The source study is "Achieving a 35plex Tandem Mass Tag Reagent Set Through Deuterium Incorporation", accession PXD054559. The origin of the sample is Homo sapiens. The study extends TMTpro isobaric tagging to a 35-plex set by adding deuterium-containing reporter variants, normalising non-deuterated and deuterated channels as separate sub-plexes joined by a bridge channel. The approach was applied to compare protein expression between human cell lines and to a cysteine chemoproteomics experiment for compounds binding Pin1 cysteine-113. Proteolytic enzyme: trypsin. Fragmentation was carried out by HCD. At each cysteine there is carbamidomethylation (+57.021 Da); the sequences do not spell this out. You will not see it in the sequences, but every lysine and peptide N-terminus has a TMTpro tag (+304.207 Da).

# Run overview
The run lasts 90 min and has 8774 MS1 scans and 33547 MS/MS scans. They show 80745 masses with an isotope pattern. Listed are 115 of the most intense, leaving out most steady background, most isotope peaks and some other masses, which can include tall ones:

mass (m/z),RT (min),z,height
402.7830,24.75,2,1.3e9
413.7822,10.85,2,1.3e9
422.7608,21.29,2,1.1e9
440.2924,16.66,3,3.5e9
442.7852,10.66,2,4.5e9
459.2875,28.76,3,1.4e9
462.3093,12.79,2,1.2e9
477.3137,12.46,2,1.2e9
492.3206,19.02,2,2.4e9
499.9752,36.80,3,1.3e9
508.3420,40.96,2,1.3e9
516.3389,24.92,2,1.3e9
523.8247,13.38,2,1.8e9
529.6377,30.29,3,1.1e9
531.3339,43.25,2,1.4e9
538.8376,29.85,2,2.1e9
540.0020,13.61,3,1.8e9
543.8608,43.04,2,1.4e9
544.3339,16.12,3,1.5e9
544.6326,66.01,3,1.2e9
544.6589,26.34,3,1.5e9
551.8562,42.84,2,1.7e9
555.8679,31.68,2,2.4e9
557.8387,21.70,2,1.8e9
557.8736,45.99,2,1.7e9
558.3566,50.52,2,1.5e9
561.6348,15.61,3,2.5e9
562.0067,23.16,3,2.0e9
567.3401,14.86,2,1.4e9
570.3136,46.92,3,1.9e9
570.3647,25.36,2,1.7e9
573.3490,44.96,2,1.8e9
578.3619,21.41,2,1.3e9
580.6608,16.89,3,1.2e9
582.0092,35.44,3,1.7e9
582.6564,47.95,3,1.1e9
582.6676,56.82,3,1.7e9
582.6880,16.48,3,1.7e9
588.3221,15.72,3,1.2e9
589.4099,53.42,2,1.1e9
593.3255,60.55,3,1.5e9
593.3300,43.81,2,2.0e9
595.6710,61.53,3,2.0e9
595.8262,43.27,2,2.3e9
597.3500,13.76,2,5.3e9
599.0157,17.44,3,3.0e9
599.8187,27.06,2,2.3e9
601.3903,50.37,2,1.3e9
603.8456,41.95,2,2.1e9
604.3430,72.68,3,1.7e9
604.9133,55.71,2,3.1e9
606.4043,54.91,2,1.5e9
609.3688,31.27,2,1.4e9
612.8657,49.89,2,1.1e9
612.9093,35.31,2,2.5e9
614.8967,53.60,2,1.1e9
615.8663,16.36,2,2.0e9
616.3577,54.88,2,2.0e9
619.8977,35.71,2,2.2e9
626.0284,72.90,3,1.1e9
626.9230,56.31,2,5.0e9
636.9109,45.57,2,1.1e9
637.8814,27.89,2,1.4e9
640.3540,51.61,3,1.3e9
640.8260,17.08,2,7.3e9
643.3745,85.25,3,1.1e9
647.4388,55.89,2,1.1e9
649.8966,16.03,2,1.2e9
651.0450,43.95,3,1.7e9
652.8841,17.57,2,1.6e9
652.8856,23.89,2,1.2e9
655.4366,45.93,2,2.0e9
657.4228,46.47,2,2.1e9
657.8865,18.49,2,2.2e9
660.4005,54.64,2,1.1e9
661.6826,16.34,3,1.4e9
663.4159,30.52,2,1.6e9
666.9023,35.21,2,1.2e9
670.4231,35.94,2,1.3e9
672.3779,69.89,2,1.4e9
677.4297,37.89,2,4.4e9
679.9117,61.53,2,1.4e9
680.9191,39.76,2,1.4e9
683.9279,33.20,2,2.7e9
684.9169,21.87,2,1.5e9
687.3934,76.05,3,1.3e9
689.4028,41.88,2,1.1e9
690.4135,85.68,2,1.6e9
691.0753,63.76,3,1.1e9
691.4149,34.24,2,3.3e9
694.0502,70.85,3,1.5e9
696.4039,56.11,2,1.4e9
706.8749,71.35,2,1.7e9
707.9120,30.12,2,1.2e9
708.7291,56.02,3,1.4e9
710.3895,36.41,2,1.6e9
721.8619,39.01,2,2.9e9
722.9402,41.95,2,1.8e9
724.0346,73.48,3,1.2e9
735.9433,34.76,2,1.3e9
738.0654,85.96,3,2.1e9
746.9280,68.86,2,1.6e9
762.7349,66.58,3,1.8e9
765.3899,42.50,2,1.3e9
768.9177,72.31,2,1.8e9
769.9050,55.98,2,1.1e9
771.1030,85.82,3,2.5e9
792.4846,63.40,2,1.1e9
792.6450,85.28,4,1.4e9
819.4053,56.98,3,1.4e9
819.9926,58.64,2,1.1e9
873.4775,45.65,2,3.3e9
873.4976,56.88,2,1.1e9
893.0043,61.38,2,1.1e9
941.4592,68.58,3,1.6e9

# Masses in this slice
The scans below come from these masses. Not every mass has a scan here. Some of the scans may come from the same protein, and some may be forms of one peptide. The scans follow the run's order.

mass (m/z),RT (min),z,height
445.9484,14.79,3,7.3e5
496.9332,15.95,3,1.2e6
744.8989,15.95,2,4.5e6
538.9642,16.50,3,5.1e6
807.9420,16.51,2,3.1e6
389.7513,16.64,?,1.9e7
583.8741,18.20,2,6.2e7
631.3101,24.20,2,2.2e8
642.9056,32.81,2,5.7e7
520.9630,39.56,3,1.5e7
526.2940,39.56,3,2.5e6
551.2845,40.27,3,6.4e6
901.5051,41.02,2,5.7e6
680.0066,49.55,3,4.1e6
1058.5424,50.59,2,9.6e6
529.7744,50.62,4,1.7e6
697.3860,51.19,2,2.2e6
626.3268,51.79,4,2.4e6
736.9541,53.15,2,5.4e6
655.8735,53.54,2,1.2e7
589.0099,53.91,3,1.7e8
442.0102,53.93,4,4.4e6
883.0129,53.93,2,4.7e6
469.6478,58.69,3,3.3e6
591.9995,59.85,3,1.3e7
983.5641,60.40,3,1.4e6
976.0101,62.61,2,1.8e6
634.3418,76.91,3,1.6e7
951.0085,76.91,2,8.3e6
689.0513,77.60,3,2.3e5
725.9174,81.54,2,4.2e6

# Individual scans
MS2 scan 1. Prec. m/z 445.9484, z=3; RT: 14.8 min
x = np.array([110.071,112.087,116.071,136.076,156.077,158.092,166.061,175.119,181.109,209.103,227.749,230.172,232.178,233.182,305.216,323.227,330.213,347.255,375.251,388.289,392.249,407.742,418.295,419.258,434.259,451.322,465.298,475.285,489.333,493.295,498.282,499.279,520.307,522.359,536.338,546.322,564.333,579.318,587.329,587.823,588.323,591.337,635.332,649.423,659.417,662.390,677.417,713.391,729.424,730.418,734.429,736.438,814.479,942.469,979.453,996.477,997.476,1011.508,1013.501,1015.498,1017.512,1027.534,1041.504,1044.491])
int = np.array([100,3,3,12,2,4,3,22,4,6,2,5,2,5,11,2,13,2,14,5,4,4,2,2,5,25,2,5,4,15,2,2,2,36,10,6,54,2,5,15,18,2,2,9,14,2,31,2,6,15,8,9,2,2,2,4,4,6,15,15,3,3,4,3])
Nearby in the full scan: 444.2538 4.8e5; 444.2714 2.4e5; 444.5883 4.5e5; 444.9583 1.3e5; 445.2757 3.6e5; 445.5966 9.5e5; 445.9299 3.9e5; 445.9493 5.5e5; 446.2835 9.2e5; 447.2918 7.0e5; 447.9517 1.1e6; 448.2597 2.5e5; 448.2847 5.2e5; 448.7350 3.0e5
Fragment assignments: y1 at 451.322, y2 at 522.359, y3 at 659.417, y3^2 at 330.213, b1 at 392.249, b2 at 493.295, b3 at 564.333, b4 at 677.417, b5 at 814.479, b5^2 at 407.742, b2-H2O at 475.285, b3-H2O at 546.322, b6-H2O^2 at 434.259, a2 at 465.298, a3 at 536.338, a4 at 649.423, internal-HA-CO at 181.109, internal-HA at 209.103, imm. H at 110.071, intact tag at 305.216
Leading candidate: STAIHAK (99%)
From: tRNA-uridine aminocarboxypropyltransferase 1 (DTWD1, Q8N5C7)

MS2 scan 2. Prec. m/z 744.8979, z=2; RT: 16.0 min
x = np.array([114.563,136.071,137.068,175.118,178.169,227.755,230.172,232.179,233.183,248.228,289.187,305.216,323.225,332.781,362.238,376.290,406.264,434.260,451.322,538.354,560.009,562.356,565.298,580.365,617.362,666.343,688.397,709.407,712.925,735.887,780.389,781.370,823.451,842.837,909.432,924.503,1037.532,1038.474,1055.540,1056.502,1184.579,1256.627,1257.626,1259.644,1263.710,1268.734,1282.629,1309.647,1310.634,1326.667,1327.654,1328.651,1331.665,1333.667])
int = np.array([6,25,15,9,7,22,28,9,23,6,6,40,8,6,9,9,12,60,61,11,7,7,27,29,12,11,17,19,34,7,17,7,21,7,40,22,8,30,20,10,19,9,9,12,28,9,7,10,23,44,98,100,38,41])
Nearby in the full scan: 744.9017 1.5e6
Fragment assignments: y1 at 451.322, y2 at 580.365, y3 at 709.407, y4 at 823.451, y5 at 924.503, y6 at 1055.540, b1 at 434.260, b2 at 565.298, b3 at 666.343, b4 at 780.389, b5 at 909.432, b6 at 1038.474, y2-H2O at 562.356, y6-H2O at 1037.532, a1 at 406.264, precursor-H2O^2 at 735.887, intact tag at 305.216
Leading candidate: EMTNEEK (99%)
From: DNA topoisomerase 1 (TOP1, P11387)

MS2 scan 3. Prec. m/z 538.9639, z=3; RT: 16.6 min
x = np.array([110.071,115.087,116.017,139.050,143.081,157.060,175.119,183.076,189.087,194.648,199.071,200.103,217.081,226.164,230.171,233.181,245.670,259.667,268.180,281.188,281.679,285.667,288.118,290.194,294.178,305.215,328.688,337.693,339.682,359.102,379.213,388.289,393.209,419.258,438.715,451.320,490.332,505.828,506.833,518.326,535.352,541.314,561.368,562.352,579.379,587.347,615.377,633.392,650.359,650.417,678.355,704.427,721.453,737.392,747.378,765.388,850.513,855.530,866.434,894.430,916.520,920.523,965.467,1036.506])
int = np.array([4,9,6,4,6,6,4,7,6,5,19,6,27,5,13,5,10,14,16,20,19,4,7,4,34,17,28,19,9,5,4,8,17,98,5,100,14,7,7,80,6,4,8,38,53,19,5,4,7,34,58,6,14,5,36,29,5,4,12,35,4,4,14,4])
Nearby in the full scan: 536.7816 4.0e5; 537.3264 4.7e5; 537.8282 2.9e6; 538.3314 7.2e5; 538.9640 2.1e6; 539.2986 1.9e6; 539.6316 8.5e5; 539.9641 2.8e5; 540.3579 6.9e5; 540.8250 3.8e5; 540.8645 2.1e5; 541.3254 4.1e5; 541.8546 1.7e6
Fragment assignments: y1 at 451.320, y1^2 at 226.164, y2 at 579.379, y2^2 at 290.194, y3 at 650.417, y4 at 721.453, b1 at 419.258, b2 at 518.326, b3 at 678.355, b4 at 765.388, b5 at 894.430, b6 at 965.467, b7 at 1036.506, y2-H2O at 561.368, y2-NH3 at 562.352, y2-NH3^2 at 281.679, y3-NH3 at 633.392, y4-NH3 at 704.427, b4-H2O at 747.378, a2 at 490.332, a3 at 650.359, a4 at 737.392, a5 at 866.434, internal-AA-CO at 115.087, internal-AA at 143.081, internal-SE-CO at 189.087, internal-SE-H2O at 199.071, internal-AQ at 200.103, internal-SE at 217.081, internal-SEA at 288.118, intact tag at 305.215
Leading candidate: NVCSEAAQK (99%)
From: Ribulose-phosphate 3-epimerase (RPE, Q96AT9)

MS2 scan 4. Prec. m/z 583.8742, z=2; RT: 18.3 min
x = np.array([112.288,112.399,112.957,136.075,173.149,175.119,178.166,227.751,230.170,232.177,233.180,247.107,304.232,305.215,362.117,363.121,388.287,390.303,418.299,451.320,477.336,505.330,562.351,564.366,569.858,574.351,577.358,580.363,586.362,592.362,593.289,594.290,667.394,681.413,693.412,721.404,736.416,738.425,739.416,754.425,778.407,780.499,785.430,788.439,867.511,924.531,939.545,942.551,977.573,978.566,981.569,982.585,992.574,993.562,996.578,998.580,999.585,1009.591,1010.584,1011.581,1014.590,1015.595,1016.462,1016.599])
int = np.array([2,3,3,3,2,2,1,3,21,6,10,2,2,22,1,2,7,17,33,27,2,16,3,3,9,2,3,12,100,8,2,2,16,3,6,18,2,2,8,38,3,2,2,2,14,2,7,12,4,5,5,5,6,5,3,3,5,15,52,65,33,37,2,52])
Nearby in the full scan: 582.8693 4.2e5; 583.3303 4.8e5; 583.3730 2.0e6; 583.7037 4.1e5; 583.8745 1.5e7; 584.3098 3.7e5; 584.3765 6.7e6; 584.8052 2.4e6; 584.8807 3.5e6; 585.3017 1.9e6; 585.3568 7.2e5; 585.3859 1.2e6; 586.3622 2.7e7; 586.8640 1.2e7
Fragment assignments: -
Leading candidate: not identified

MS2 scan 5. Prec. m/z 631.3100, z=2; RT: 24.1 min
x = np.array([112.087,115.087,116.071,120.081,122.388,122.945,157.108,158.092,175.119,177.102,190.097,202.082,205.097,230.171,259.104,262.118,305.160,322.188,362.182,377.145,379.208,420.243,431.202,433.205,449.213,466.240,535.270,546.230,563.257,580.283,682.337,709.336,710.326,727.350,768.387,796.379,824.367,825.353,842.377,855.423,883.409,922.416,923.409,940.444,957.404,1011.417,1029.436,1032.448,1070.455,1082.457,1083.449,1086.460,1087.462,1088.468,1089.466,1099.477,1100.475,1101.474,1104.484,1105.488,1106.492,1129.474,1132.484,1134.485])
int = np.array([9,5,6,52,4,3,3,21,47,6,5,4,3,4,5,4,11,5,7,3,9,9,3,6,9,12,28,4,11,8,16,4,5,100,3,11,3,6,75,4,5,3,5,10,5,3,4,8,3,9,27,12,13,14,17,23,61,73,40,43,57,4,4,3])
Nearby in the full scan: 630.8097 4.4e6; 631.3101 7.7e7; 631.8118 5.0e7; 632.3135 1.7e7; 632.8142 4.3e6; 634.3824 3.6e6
Fragment assignments: y1 at 175.119, y2 at 322.188, y3 at 379.208, y4 at 466.240, y5 at 580.283, y6 at 727.350, y7 at 842.377, b1 at 420.243, b2 at 535.270, b3 at 682.337, b4 at 796.379, b5 at 883.409, y1-H2O at 157.108, y1-NH3 at 158.092, y2-NH3 at 305.160, y3-NH3 at 362.182, y4-NH3 at 449.213, y5-NH3 at 563.257, y6-H2O at 709.336, y6-NH3 at 710.326, y7-H2O at 824.367, y7-NH3 at 825.353, b6-H2O at 922.416, b6-NH3 at 923.409, a4 at 768.387, internal-GF-CO at 177.102, internal-NS at 202.082, internal-GF at 205.097, internal-NSG at 259.104, internal-FN at 262.118, internal-DFN at 377.145, imm. R-NH3 at 112.087, imm. F at 120.081
Leading candidate: DDFNSGFR (99%)
From: Eukaryotic translation initiation factor 4H (EIF4H, Q15056)

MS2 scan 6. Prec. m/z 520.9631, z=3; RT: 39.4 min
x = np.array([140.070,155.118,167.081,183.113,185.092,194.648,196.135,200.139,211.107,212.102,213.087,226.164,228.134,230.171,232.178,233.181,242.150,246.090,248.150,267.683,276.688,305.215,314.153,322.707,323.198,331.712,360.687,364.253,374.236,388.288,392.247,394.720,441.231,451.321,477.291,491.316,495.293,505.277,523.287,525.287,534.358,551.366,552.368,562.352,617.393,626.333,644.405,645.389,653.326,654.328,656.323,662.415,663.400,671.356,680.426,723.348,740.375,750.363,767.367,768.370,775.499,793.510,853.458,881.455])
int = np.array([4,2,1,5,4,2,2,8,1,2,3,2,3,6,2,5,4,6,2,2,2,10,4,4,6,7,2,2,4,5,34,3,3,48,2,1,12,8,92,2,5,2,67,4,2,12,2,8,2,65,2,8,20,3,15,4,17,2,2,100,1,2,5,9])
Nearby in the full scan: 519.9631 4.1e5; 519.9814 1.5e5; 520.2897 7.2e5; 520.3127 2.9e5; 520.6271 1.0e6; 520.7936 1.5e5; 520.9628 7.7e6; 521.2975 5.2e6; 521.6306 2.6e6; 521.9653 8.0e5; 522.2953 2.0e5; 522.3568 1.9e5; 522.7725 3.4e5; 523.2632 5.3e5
Fragment assignments: y1 at 451.321, y1^2 at 226.164, y2 at 552.368, y2^2 at 276.688, y3 at 680.426, y4 at 793.510, b1 at 392.247, b2 at 523.287, b3 at 654.328, b4 at 768.370, b5 at 881.455, y2-H2O at 534.358, y2-H2O^2 at 267.683, y3-H2O at 662.415, y3-NH3 at 663.400, y3-H2O^2 at 331.712, y4-H2O at 775.499, b2-H2O at 505.277, b4-H2O at 750.363, a1 at 364.253, a2 at 495.293, a3 at 626.333, a4 at 740.375, a5 at 853.458, internal-NL-CO at 200.139, internal-NL at 228.134, internal-LQ at 242.150, internal-MN at 246.090, intact tag at 305.215
Leading candidate: SMMNLQTK (99%)
From: DNA topoisomerase 1 (TOP1, P11387)

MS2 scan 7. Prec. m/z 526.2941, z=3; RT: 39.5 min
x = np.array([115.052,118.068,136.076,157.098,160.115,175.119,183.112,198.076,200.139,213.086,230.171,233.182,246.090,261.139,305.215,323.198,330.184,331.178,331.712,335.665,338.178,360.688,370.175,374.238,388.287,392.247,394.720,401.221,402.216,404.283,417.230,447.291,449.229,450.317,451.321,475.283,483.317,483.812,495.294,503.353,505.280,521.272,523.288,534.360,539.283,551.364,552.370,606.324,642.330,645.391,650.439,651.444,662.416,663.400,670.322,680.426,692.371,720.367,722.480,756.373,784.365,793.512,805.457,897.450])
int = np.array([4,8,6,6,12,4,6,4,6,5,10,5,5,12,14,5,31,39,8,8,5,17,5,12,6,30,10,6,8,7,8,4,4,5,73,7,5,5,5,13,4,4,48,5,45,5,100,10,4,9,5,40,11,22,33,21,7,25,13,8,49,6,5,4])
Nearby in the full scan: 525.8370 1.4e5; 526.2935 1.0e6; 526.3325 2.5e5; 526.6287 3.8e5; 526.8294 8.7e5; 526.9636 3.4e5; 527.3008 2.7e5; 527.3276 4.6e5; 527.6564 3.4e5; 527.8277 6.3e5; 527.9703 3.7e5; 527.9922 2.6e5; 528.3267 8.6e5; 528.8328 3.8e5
Compared with scan 6, this peptide measures about 15.99 Da heavier. The peaks in common include scan 6's b1, y1, y2, y3 and y4. Shifted by that mass: scan 6's b2 to 539.283, b3 to 670.322, b4 to 784.365, b5 to 897.450.
Fragment assignments: y1 at 451.321, y2 at 552.370, y3 at 680.426, y4 at 793.512, b1 at 392.247, b2 at 539.283, b3 at 670.322, b4 at 784.365, b5 at 897.450, y2-H2O at 534.360, y3-H2O at 662.416, y3-NH3 at 663.400, y3-H2O^2 at 331.712, b2-CH4SO at 475.283, b2-H2O at 521.272, b3-CH4SO at 606.324, b4-CH4SO at 720.367, a3 at 642.330, a4 at 756.373, internal-MN at 246.090, intact tag at 305.215
Leading candidate: SM(ox)MNLQTK (70%) or SMM(ox)NLQTK (30%)
From: DNA topoisomerase 1 (TOP1, P11387)

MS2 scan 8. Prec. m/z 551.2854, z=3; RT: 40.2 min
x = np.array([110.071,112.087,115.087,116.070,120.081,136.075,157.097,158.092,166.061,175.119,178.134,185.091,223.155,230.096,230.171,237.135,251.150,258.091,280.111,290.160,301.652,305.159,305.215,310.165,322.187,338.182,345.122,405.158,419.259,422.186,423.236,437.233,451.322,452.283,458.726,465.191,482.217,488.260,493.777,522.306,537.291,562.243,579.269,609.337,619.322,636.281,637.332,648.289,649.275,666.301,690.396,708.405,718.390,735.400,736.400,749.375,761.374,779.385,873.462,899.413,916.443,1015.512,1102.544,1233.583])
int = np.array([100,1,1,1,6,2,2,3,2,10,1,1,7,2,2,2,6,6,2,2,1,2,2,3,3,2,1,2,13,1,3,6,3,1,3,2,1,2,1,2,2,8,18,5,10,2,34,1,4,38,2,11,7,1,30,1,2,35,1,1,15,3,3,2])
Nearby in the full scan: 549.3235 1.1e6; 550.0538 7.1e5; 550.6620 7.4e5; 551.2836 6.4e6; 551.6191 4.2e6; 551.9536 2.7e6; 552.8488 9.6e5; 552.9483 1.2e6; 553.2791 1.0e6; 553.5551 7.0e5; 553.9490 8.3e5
Fragment assignments: y1 at 175.119, y2 at 322.187, y3 at 482.217, y4 at 579.269, y5 at 666.301, y6 at 779.385, y7 at 916.443, y7^2 at 458.726, y8 at 1015.512, y9 at 1102.544, y10 at 1233.583, b1 at 419.259, b3 at 637.332, b4 at 736.400, b5 at 873.462, b5^2 at 437.233, b6^2 at 493.777, b7^2 at 537.291, y1-NH3 at 158.092, y2-NH3 at 305.159, y3-NH3 at 465.191, y4-NH3 at 562.243, y5-H2O at 648.289, y5-NH3 at 649.275, y6-H2O at 761.374, y7-NH3 at 899.413, b3-H2O at 619.322, b4-H2O at 718.390, a2 at 522.306, a3 at 609.337, a4 at 708.405, internal-SP-CO at 157.097, internal-SP at 185.091, internal-HL-CO at 223.155, internal-PC-CO at 230.096, internal-VH at 237.135, internal-HL at 251.150, internal-PC at 258.091, internal-HLS at 338.182, internal-SPC at 345.122, internal-PCF at 405.158, imm. H at 110.071, imm. R-NH3 at 112.087, imm. F at 120.081, intact tag at 305.215
Leading candidate: NMSVHLSPCFR (99%)
From: Small ribosomal subunit protein uS17 (RPS11, P62280)

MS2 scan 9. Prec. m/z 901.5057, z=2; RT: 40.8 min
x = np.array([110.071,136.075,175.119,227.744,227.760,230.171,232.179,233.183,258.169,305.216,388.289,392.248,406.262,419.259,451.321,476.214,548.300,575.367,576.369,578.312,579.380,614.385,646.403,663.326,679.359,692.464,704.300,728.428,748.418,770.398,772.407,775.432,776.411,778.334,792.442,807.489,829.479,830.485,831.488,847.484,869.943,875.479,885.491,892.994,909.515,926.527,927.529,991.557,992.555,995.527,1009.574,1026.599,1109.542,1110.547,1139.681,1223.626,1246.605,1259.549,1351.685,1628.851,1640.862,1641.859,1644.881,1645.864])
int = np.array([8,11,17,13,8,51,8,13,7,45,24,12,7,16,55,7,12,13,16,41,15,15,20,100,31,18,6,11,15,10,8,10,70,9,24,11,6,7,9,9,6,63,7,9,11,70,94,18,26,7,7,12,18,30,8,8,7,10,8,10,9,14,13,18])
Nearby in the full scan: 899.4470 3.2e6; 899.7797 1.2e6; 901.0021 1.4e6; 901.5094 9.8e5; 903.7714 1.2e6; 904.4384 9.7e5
Fragment assignments: y1 at 451.321, y2 at 614.385, y3 at 728.428, y4 at 829.479, y5 at 926.527, b1 at 419.259, b2 at 548.300, b3 at 663.326, b4 at 776.411, b5 at 875.479, a4 at 748.418, a5 at 847.484, internal-PTNY at 476.214, imm. Y at 136.075, intact tag at 305.216, y4 13C at 830.485, y5 13C at 927.529
Leading candidate: NEDIVPTNYK with an M+1 precursor (99%)
From: Peroxisomal membrane protein PMP34 (SLC25A17, O43808)

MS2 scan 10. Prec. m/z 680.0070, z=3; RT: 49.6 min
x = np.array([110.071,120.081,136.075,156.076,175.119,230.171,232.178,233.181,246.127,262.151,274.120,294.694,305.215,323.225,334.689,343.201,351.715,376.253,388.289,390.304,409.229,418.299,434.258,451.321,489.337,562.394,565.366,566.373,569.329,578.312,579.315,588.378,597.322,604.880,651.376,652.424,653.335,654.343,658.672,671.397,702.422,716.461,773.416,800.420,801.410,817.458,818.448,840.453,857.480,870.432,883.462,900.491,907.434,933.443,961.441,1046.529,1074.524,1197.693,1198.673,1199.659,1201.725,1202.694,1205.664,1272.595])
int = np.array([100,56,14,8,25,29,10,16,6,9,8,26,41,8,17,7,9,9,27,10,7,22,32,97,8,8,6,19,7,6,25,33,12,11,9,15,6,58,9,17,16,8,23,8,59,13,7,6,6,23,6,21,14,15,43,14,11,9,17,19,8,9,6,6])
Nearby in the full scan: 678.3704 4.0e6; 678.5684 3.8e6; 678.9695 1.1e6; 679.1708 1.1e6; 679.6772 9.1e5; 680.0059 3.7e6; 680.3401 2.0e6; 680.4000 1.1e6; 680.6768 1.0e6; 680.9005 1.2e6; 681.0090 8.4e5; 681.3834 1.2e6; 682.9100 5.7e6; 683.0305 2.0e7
Fragment assignments: y1 at 451.321, y2 at 588.378, y2^2 at 294.694, y3 at 702.422, y3^2 at 351.715, y4 at 817.458, y4^2 at 409.229, b1 at 434.258, b2 at 597.322, b3 at 654.343, b4 at 801.410, b5 at 961.441, b6 at 1074.524, y3-NH3^2 at 343.201, y4-NH3 at 800.420, y5-CH4SO at 900.491, b2-H2O at 579.315, b8-CH4SO at 1272.595, a2 at 569.329, a4 at 773.416, a5 at 933.443, a6 at 1046.529, precursor-CH4SO^3 at 658.672, internal-CI-CO at 246.127, internal-CI at 274.120, imm. H at 110.071, imm. F at 120.081, imm. Y at 136.075, intact tag at 305.215
Leading candidate: EYGFCIM(ox)DNHK (99%)
From: DNA topoisomerase 1 (TOP1, P11387)

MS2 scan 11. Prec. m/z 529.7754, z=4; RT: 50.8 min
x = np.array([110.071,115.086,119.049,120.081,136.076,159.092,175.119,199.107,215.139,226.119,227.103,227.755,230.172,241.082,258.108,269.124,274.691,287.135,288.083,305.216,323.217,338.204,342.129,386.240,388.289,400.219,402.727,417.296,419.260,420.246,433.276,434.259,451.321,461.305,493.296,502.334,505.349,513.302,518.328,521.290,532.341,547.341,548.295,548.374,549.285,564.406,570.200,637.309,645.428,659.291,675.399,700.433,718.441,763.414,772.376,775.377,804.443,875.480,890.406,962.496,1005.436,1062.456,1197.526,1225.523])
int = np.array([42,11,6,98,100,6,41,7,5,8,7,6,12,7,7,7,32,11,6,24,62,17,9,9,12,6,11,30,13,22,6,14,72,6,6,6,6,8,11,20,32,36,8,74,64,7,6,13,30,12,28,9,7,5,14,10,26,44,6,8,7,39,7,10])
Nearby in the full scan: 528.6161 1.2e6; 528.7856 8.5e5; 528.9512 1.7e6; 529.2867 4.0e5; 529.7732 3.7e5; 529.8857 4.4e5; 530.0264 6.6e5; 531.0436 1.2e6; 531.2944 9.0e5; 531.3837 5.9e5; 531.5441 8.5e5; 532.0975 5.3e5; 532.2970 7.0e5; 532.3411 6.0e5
Fragment assignments: y1 at 451.321, y2 at 548.374, y2^2 at 274.691, y3 at 645.428, y3^2 at 323.217, b1 at 420.246, b2 at 549.285, b4 at 775.377, b5 at 890.406, b6 at 1005.436, b7 at 1062.456, b8 at 1225.523, a2 at 521.290, a8 at 1197.526, internal-EP-CO at 199.107, internal-EP at 227.103, internal-DDG at 288.083, internal-PED at 342.129, imm. F at 120.081, imm. Y at 136.076, intact tag at 305.216
Leading candidate: DEPEDDGYFVPPK (99%)
From: DNA topoisomerase 1 (TOP1, P11387)

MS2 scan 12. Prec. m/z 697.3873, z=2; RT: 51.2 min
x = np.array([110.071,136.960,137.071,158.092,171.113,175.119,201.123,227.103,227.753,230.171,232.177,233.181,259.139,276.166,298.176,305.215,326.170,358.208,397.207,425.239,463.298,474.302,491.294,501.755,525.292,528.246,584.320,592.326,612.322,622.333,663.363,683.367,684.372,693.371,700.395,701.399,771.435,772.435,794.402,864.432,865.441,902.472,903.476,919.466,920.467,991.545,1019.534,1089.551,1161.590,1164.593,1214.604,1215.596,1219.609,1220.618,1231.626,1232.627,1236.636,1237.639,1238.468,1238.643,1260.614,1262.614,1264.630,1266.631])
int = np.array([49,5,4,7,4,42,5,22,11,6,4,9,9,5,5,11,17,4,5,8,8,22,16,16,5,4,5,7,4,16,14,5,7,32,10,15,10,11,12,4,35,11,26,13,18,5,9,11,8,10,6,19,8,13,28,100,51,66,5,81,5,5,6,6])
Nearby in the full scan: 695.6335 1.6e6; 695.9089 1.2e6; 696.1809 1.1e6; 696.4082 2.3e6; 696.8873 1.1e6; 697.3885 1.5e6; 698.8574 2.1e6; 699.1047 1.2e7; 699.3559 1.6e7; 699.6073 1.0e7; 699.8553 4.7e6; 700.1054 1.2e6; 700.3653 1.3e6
Fragment assignments: -
Leading candidate: unassigned

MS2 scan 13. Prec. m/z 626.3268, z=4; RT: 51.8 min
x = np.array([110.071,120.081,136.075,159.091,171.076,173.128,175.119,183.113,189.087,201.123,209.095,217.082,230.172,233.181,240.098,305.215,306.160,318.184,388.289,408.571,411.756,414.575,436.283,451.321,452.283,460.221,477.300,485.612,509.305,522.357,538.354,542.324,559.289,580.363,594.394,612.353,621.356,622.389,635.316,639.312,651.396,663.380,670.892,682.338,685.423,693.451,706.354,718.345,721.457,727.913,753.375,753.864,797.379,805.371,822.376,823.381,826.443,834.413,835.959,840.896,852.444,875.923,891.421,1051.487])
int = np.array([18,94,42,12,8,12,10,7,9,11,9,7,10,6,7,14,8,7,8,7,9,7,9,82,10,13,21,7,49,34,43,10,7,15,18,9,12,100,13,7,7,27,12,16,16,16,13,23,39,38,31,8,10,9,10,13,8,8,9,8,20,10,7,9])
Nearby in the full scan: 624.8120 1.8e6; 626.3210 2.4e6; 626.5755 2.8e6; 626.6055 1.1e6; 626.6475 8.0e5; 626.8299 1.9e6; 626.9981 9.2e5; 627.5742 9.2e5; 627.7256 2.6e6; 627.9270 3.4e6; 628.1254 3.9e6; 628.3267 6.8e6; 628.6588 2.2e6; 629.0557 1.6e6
Fragment assignments: y1 at 451.321, y2 at 522.357, y3 at 651.396, y9^2 at 639.312, y11^2 at 718.345, y12^2 at 753.864, y13^2 at 797.379, y14^2 at 840.896, y15^2 at 891.421, b1 at 452.283, b2 at 509.305, b3 at 622.389, b4 at 721.457, a3 at 594.394, internal-TS-H2O at 171.076, internal-VT-CO at 173.128, internal-VT-H2O at 183.113, internal-TS at 189.087, internal-VT at 201.123, internal-DT at 217.082, imm. F at 120.081, intact tag at 305.215
Leading candidate: FGIVTSSAGTGTTEDTEAK with a sodium ion in place of a proton (+21.982 Da); the site is not settled (90%)
From: SAP domain-containing ribonucleoprotein (SARNP, P82979)

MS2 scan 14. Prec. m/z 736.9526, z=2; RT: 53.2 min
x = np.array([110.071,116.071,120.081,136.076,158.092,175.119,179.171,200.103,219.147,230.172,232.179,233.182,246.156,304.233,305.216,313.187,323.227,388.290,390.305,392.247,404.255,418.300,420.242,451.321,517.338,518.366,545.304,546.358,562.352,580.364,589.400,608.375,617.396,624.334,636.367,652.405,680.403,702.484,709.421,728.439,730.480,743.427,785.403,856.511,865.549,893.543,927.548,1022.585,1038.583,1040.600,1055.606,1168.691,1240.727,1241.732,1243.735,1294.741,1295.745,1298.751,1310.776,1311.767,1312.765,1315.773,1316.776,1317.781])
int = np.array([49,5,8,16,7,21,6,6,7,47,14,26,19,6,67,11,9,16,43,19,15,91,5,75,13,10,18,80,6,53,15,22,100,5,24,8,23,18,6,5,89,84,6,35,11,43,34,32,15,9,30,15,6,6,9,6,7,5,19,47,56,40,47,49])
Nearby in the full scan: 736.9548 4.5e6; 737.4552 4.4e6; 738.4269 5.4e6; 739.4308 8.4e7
Fragment assignments: y1 at 451.321, y2 at 580.364, y3 at 743.427, y4 at 856.511, y5 at 927.548, y6 at 1055.606, b1 at 418.300, b2 at 546.358, b3 at 617.396, b4 at 730.480, b5 at 893.543, b6 at 1022.585, y2-H2O at 562.352, y4-NH3^2 at 420.242, y6-NH3 at 1038.583, a1 at 390.305, a2 at 518.366, a3 at 589.400, a4 at 702.484, a5 at 865.549, precursor-NH3^2 at 728.439, internal-QA at 200.103, internal-QAL at 313.187, imm. Y at 136.076, intact tag at 305.216
Leading candidate: LQALYEK (99%)
From: L-2-hydroxyglutarate dehydrogenase, mitochondrial (L2HGDH, Q9H9P8)

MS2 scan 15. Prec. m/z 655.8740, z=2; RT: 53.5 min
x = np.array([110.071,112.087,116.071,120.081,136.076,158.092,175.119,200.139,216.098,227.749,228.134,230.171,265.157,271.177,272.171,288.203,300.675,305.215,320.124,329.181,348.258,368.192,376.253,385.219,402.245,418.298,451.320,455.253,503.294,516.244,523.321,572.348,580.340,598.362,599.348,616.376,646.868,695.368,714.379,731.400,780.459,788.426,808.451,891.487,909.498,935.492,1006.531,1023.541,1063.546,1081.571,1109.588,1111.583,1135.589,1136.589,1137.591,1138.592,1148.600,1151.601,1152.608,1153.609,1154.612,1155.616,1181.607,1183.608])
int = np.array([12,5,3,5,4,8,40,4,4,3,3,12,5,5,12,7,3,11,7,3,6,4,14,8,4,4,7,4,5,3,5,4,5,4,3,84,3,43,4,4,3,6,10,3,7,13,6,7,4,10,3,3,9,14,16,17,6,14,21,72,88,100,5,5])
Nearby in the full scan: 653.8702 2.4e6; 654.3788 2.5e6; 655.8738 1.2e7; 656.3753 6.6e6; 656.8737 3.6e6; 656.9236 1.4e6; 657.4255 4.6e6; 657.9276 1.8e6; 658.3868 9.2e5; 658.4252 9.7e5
Fragment assignments: y1 at 175.119, y2 at 288.203, y3 at 402.245, y4 at 503.294, y5 at 616.376, y6 at 731.400, y7 at 788.426, y8 at 935.492, b1 at 376.253, b2 at 523.321, b3 at 580.340, b4 at 695.368, b5 at 808.451, b6 at 909.498, b7 at 1023.541, y1-NH3 at 158.092, y2-NH3 at 271.177, y3-NH3 at 385.219, y5-H2O at 598.362, y5-NH3 at 599.348, y6-NH3 at 714.379, b6-H2O at 891.487, a1 at 348.258, a5 at 780.459, precursor-H2O^2 at 646.868, internal-FGD at 320.124, internal-LTN at 329.181, imm. R-NH3 at 112.087, imm. F at 120.081, intact tag at 305.215
Leading candidate: AFGDLTNLR (99%)
From: SLIT and NTRK-like protein 5 (SLITRK5, O94991)

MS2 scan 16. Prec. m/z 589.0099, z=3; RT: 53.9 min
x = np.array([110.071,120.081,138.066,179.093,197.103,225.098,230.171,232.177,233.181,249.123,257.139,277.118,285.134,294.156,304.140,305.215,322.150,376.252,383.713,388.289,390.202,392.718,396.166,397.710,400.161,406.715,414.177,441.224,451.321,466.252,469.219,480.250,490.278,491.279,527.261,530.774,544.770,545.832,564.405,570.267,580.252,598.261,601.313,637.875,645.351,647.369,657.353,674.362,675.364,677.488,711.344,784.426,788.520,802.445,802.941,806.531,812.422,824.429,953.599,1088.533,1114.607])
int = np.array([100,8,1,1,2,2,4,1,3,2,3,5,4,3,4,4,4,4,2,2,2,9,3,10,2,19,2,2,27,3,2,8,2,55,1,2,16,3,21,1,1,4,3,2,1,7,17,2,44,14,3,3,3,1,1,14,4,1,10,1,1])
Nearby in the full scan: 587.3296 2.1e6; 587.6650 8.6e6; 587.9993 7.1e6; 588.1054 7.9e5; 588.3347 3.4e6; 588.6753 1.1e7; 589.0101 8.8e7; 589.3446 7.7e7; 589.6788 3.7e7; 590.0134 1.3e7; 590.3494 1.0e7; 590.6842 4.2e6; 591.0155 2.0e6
Fragment assignments: y1 at 451.321, y2 at 564.405, y3 at 677.488, y4 at 806.531, y5 at 953.599, y6^2 at 545.832, y8^2 at 637.875, b1 at 376.252, b2 at 491.279, b4 at 675.364, b5 at 812.422, b5^2 at 406.715, b6^2 at 480.250, b7 at 1088.533, b7^2 at 544.770, b8^2 at 601.313, y4-H2O at 788.520, b4-H2O at 657.353, b5-H2O^2 at 397.710, a4 at 647.369, a5 at 784.426, internal-SH-CO at 197.103, internal-SH at 225.098, internal-FE-CO at 249.123, internal-HF-CO at 257.139, internal-FE at 277.118, internal-HF at 285.134, internal-PSH-H2O at 304.140, internal-PSH at 322.150, internal-FEL at 390.202, internal-HFE-H2O at 396.166, internal-HFE at 414.177, internal-PSHF at 469.219, internal-HFEL at 527.261, internal-PSHFE at 598.261, internal-PSHFEL at 711.344, imm. H at 110.071, imm. F at 120.081, intact tag at 305.215
Leading candidate: ADPSHFELLK (99%)
From: Ribosomal protein S6 kinase alpha-1 (RPS6KA1, Q15418)

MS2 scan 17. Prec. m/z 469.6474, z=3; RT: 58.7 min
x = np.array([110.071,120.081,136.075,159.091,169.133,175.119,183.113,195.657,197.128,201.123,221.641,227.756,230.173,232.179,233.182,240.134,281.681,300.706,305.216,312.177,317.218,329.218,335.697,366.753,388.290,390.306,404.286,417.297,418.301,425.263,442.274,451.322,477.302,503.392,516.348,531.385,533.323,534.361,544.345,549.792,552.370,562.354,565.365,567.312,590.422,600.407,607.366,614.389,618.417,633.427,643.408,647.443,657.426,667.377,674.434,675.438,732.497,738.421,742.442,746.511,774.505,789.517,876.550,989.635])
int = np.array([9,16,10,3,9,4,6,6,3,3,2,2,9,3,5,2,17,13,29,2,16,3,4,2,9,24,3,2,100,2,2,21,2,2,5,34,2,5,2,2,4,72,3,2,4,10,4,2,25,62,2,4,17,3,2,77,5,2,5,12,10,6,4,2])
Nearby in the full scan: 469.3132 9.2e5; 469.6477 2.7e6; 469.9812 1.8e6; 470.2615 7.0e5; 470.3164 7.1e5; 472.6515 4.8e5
Fragment assignments: y1 at 451.322, y2 at 534.361, y3 at 633.427, y3^2 at 317.218, y4 at 732.497, y4^2 at 366.753, y5 at 789.517, y6 at 876.550, y7 at 989.635, b1 at 418.301, b2 at 531.385, b3 at 618.417, b4 at 675.438, b5 at 774.505, y2-H2O at 516.348, b3-H2O at 600.407, b4-H2O at 657.426, a1 at 390.306, a2 at 503.392, a3 at 590.422, a4 at 647.443, a5 at 746.511, internal-VT(-h2o) at 183.113, internal-LS at 201.123, intact tag at 305.216
Leading candidate: ILSGVVT(-h2o)K (90%)
From: Small ribosomal subunit protein uS17 (RPS11, P62280)

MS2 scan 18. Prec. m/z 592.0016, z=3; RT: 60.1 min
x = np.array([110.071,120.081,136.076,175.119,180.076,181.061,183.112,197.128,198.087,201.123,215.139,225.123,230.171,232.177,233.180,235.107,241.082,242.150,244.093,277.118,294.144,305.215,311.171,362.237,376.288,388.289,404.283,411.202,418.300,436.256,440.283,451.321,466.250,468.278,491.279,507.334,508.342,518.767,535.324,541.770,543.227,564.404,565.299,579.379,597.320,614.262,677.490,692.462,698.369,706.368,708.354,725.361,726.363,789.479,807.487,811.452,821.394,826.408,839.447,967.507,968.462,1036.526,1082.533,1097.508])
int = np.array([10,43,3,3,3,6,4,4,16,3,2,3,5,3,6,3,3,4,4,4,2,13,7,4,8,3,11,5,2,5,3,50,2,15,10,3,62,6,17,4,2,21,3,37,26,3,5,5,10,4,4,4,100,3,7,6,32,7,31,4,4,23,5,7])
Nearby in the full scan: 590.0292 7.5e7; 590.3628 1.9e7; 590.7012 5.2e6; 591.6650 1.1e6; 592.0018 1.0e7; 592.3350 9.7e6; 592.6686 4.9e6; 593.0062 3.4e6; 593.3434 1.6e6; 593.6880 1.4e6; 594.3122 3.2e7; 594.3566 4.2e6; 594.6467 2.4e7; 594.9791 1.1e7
Fragment assignments: y1 at 451.321, y2 at 564.404, y3 at 677.490, b1 at 362.237, b2 at 491.279, b4 at 706.368, b5 at 821.394, b6 at 968.462, b7 at 1097.508, y9-NH3^2 at 698.369, imm. F at 120.081, intact tag at 305.215
Leading candidate: GETNDFELLK (99%)
From: RNA polymerase I-specific transcription initiation factor RRN3 (RRN3, Q9NYV6) (or a close relative)

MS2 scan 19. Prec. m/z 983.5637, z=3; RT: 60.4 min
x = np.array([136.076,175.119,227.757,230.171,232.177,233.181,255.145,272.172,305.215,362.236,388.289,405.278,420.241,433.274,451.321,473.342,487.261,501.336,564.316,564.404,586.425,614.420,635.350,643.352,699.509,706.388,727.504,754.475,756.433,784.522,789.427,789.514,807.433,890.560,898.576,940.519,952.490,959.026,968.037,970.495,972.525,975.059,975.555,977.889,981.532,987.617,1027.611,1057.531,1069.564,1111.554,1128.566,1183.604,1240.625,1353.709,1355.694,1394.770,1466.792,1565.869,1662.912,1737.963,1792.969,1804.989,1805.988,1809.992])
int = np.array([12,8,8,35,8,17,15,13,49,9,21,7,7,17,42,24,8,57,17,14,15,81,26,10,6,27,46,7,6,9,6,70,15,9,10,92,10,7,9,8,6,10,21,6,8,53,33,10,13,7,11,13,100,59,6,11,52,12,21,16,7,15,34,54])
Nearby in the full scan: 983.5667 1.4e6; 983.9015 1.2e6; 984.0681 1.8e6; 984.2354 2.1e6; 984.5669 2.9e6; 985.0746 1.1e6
Fragment assignments: y1 at 451.321, y2 at 564.404, y4 at 789.514, y5 at 890.560, y6 at 987.617, b1 at 362.236, b2 at 433.274, b3 at 564.316, b4 at 635.350, b5 at 706.388, b6 at 807.433, b7 at 970.495, b8 at 1057.531, b9 at 1128.566, b11 at 1355.694, b14^2 at 981.532, b6-H2O at 789.427, b7-H2O at 952.490, b14-H2O^2 at 972.525, a2 at 405.278, precursor-NH3^3 at 977.889, imm. Y at 136.076, intact tag at 305.215
Leading candidate: GAMAATYSALNSSKPTPQLK (99%)
From: Ribosomal protein S6 kinase alpha-1 (RPS6KA1, Q15418)

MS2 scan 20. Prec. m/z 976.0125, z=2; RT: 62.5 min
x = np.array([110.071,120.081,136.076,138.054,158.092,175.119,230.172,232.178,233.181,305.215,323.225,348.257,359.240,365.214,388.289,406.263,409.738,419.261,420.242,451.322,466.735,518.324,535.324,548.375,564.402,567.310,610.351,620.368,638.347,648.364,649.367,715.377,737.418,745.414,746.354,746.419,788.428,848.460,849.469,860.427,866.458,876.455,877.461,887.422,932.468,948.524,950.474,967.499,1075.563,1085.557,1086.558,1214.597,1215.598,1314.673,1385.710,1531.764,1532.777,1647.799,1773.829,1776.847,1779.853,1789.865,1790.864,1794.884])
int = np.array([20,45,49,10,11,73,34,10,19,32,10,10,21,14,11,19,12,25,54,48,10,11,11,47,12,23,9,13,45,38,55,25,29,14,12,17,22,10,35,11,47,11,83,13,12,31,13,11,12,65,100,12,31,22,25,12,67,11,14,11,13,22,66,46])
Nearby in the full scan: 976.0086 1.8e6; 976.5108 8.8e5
Fragment assignments: y1 at 175.119, y3 at 359.240, y7 at 788.428, y10 at 1085.557, y11 at 1214.597, y14 at 1531.764, b1 at 420.242, b2 at 567.310, b3 at 638.347, b4 at 737.418, b5 at 866.458, y1-NH3 at 158.092, a3 at 610.351, precursor-NH3^2 at 967.499, imm. F at 120.081, intact tag at 305.215
Leading candidate: DFAVEPAENVSEALR (99%)
From: NHS-like protein 1 (NHSL1, Q5SYE7)

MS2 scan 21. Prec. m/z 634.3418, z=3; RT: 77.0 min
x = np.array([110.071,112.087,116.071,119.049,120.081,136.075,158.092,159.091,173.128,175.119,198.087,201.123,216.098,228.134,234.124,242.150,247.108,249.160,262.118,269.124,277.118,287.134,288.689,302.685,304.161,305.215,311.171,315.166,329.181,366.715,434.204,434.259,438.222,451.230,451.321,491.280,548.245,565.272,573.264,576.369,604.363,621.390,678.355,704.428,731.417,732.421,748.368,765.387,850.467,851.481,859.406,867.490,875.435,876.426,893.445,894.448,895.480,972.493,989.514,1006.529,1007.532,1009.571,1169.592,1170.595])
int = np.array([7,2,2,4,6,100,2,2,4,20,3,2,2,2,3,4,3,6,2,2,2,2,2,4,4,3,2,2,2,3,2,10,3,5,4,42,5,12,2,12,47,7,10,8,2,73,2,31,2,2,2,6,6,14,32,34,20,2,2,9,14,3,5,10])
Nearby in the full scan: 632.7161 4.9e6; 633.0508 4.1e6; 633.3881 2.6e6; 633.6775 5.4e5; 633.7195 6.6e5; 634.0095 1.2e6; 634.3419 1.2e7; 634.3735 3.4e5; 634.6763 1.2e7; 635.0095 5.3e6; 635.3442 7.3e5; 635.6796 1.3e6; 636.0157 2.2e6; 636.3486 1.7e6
Fragment assignments: y1 at 175.119, y2 at 304.161, y3 at 451.230, y4 at 565.272, y5 at 678.355, y6 at 765.387, y7 at 893.445, y8 at 1006.529, y9 at 1169.592, b1 at 434.259, b2 at 491.280, b3 at 604.363, b4 at 732.421, b5 at 895.480, y1-NH3 at 158.092, y2-NH3 at 287.134, y3-NH3 at 434.204, y4-NH3 at 548.245, y6-NH3 at 748.368, y7-H2O at 875.435, y7-NH3 at 876.426, y7-H2O^2 at 438.222, a3 at 576.369, a4 at 704.428, a5 at 867.490, internal-SL-CO at 173.128, internal-QS-H2O at 198.087, internal-SL at 201.123, internal-QS at 216.098, internal-LN at 228.134, internal-NF-CO at 234.124, internal-LQ at 242.150, internal-NF at 262.118, internal-FE at 277.118, internal-LQS-H2O at 311.171, internal-SLN at 315.166, internal-LQS at 329.181, imm. R-NH3 at 112.087, imm. F at 120.081, imm. Y at 136.075, intact tag at 305.215, y7 13C at 894.448
Leading candidate: EGLQYLQSLNFER (99%)
From: RNA polymerase I-specific transcription initiation factor RRN3 (RRN3, Q9NYV6)

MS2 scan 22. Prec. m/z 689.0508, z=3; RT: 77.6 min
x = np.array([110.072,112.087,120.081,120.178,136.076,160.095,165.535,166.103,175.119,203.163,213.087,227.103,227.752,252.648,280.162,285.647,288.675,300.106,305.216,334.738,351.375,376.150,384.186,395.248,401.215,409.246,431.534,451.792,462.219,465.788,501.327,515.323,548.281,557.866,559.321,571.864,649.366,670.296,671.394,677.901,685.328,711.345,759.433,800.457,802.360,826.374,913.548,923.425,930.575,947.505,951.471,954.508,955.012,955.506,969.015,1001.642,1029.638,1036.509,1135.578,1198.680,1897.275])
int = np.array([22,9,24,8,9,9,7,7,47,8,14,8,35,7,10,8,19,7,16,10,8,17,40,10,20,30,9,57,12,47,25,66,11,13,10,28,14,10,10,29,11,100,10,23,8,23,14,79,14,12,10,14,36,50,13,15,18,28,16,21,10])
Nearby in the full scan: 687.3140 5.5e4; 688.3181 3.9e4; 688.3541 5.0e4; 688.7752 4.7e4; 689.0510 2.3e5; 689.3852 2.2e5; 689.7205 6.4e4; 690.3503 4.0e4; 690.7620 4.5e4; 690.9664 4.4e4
Fragment assignments: y1 at 175.119, y3 at 401.215, y4 at 548.281, y5 at 711.345, y6 at 826.374, y7 at 923.425, y7^2 at 462.219, y8 at 1036.509, y9 at 1135.578, b2^2 at 288.675, b4^2 at 409.246, b5 at 930.575, b5^2 at 465.788, b6 at 1029.638, b6^2 at 515.323, b7^2 at 571.864, b9^2 at 677.901, b10^2 at 759.433, y3-NH3 at 384.186, b2-NH3 at 559.321, b2-NH3^2 at 280.162, b4-NH3 at 800.457, b5-NH3 at 913.548, a6 at 1001.642, internal-PD at 213.087, internal-PE at 227.103, internal-PDY at 376.150, imm. R-NH3 at 112.087, imm. F at 120.081, imm. Y at 136.076, intact tag at 305.216
Leading candidate: RDLQLVLPDYFPER (99%)
From: BTB/POZ domain-containing protein KCTD12 (KCTD12, Q96CX2)

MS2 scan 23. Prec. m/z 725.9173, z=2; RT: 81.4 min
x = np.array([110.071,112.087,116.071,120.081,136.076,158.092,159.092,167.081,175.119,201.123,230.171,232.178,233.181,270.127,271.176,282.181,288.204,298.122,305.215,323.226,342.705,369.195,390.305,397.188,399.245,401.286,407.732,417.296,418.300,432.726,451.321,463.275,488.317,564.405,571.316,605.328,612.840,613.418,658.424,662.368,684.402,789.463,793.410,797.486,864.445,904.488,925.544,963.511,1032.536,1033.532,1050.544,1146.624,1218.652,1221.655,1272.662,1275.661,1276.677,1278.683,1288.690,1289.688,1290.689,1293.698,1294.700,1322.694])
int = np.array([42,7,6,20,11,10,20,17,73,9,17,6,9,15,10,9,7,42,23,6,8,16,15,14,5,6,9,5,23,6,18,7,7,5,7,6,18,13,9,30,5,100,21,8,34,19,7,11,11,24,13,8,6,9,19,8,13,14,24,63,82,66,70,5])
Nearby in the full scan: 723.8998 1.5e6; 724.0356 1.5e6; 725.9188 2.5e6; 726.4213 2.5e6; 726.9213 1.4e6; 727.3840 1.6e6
Fragment assignments: y1 at 175.119, y2 at 288.204, y3 at 401.286, y4 at 488.317, y6 at 658.424, y7 at 789.463, y8 at 904.488, y9 at 1033.532, b1 at 418.300, b3 at 662.368, b4 at 793.410, b5 at 864.445, b6 at 963.511, b7 at 1050.544, y1-NH3 at 158.092, y2-NH3 at 271.176, b7-H2O at 1032.536, a1 at 390.305, imm. R-NH3 at 112.087, intact tag at 305.215
Leading candidate: IEDMAVSLIR (99%)
From: Zinc finger protein with KRAB and SCAN domains 8 (ZKSCAN8, Q15776)

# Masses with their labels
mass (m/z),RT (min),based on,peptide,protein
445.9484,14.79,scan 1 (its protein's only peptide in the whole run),STAIHAK,DTWD1 (rests on one peptide)
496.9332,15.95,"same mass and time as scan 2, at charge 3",EMTNEEK,TOP1
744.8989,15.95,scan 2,EMTNEEK,TOP1
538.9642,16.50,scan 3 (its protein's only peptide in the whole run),NVCSEAAQK,RPE (rests on one peptide)
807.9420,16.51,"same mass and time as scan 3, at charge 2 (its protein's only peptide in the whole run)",NVCSEAAQK,RPE (rests on one peptide)
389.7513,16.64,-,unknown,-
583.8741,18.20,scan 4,unknown,-
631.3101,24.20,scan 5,DDFNSGFR,EIF4H
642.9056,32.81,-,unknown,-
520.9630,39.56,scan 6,SMMNLQTK,TOP1
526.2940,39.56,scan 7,SM(ox)MNLQTK (site uncertain),TOP1
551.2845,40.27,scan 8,NMSVHLSPCFR,RPS11
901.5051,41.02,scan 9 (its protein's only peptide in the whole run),NEDIVPTNYK with an M+1 precursor,SLC25A17 (rests on one peptide)
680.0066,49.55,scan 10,EYGFCIM(ox)DNHK,TOP1
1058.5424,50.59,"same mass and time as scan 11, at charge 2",DEPEDDGYFVPPK,TOP1
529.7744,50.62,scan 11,DEPEDDGYFVPPK,TOP1
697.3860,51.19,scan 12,unknown,-
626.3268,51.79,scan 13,"FGIVTSSAGTGTTEDTEAK and a sodium ion in place of a proton (+21.982 Da), position not fixed by the fragments",SARNP
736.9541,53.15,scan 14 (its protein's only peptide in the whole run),LQALYEK,L2HGDH (rests on one peptide)
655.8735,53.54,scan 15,AFGDLTNLR,SLITRK5
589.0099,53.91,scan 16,ADPSHFELLK,RPS6KA1
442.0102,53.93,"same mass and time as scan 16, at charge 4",ADPSHFELLK,RPS6KA1
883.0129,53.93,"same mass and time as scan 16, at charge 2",ADPSHFELLK,RPS6KA1
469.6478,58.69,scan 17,ILSGVVT(-h2o)K,RPS11
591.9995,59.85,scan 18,GETNDFELLK,RRN3 (or a close relative)
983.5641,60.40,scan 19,GAMAATYSALNSSKPTPQLK,RPS6KA1
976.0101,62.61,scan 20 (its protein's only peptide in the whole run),DFAVEPAENVSEALR,NHSL1 (rests on one peptide)
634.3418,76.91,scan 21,EGLQYLQSLNFER,RRN3
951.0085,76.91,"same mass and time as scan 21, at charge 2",EGLQYLQSLNFER,RRN3
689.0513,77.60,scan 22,RDLQLVLPDYFPER,KCTD12
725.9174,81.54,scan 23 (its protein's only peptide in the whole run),IEDMAVSLIR,ZKSCAN8 (rests on one peptide)

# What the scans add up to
- Scans 2, 6, 7, 10 and 11: 4 peptides of DNA topoisomerase 1 (TOP1, P11387). These scans cover residues 118-130, 285-291, 337-347 and 643-650 of its 765 residues.
- Scans 8 and 17: 2 peptides of Small ribosomal subunit protein uS17 (RPS11, P62280). These scans cover residues 72-79 and 108-118 of its 158 residues.
- Scans 16 and 19: 2 peptides of Ribosomal protein S6 kinase alpha-1 (RPS6KA1, Q15418). These scans cover residues 57-66 and 696-715 of its 735 residues.
- Scans 18 and 21: 2 peptides of RNA polymerase I-specific transcription initiation factor RRN3 (RRN3, Q9NYV6). These scans cover residues 66-75 and 481-493 of its 651 residues. 1 of the peptides could also come from a close relative.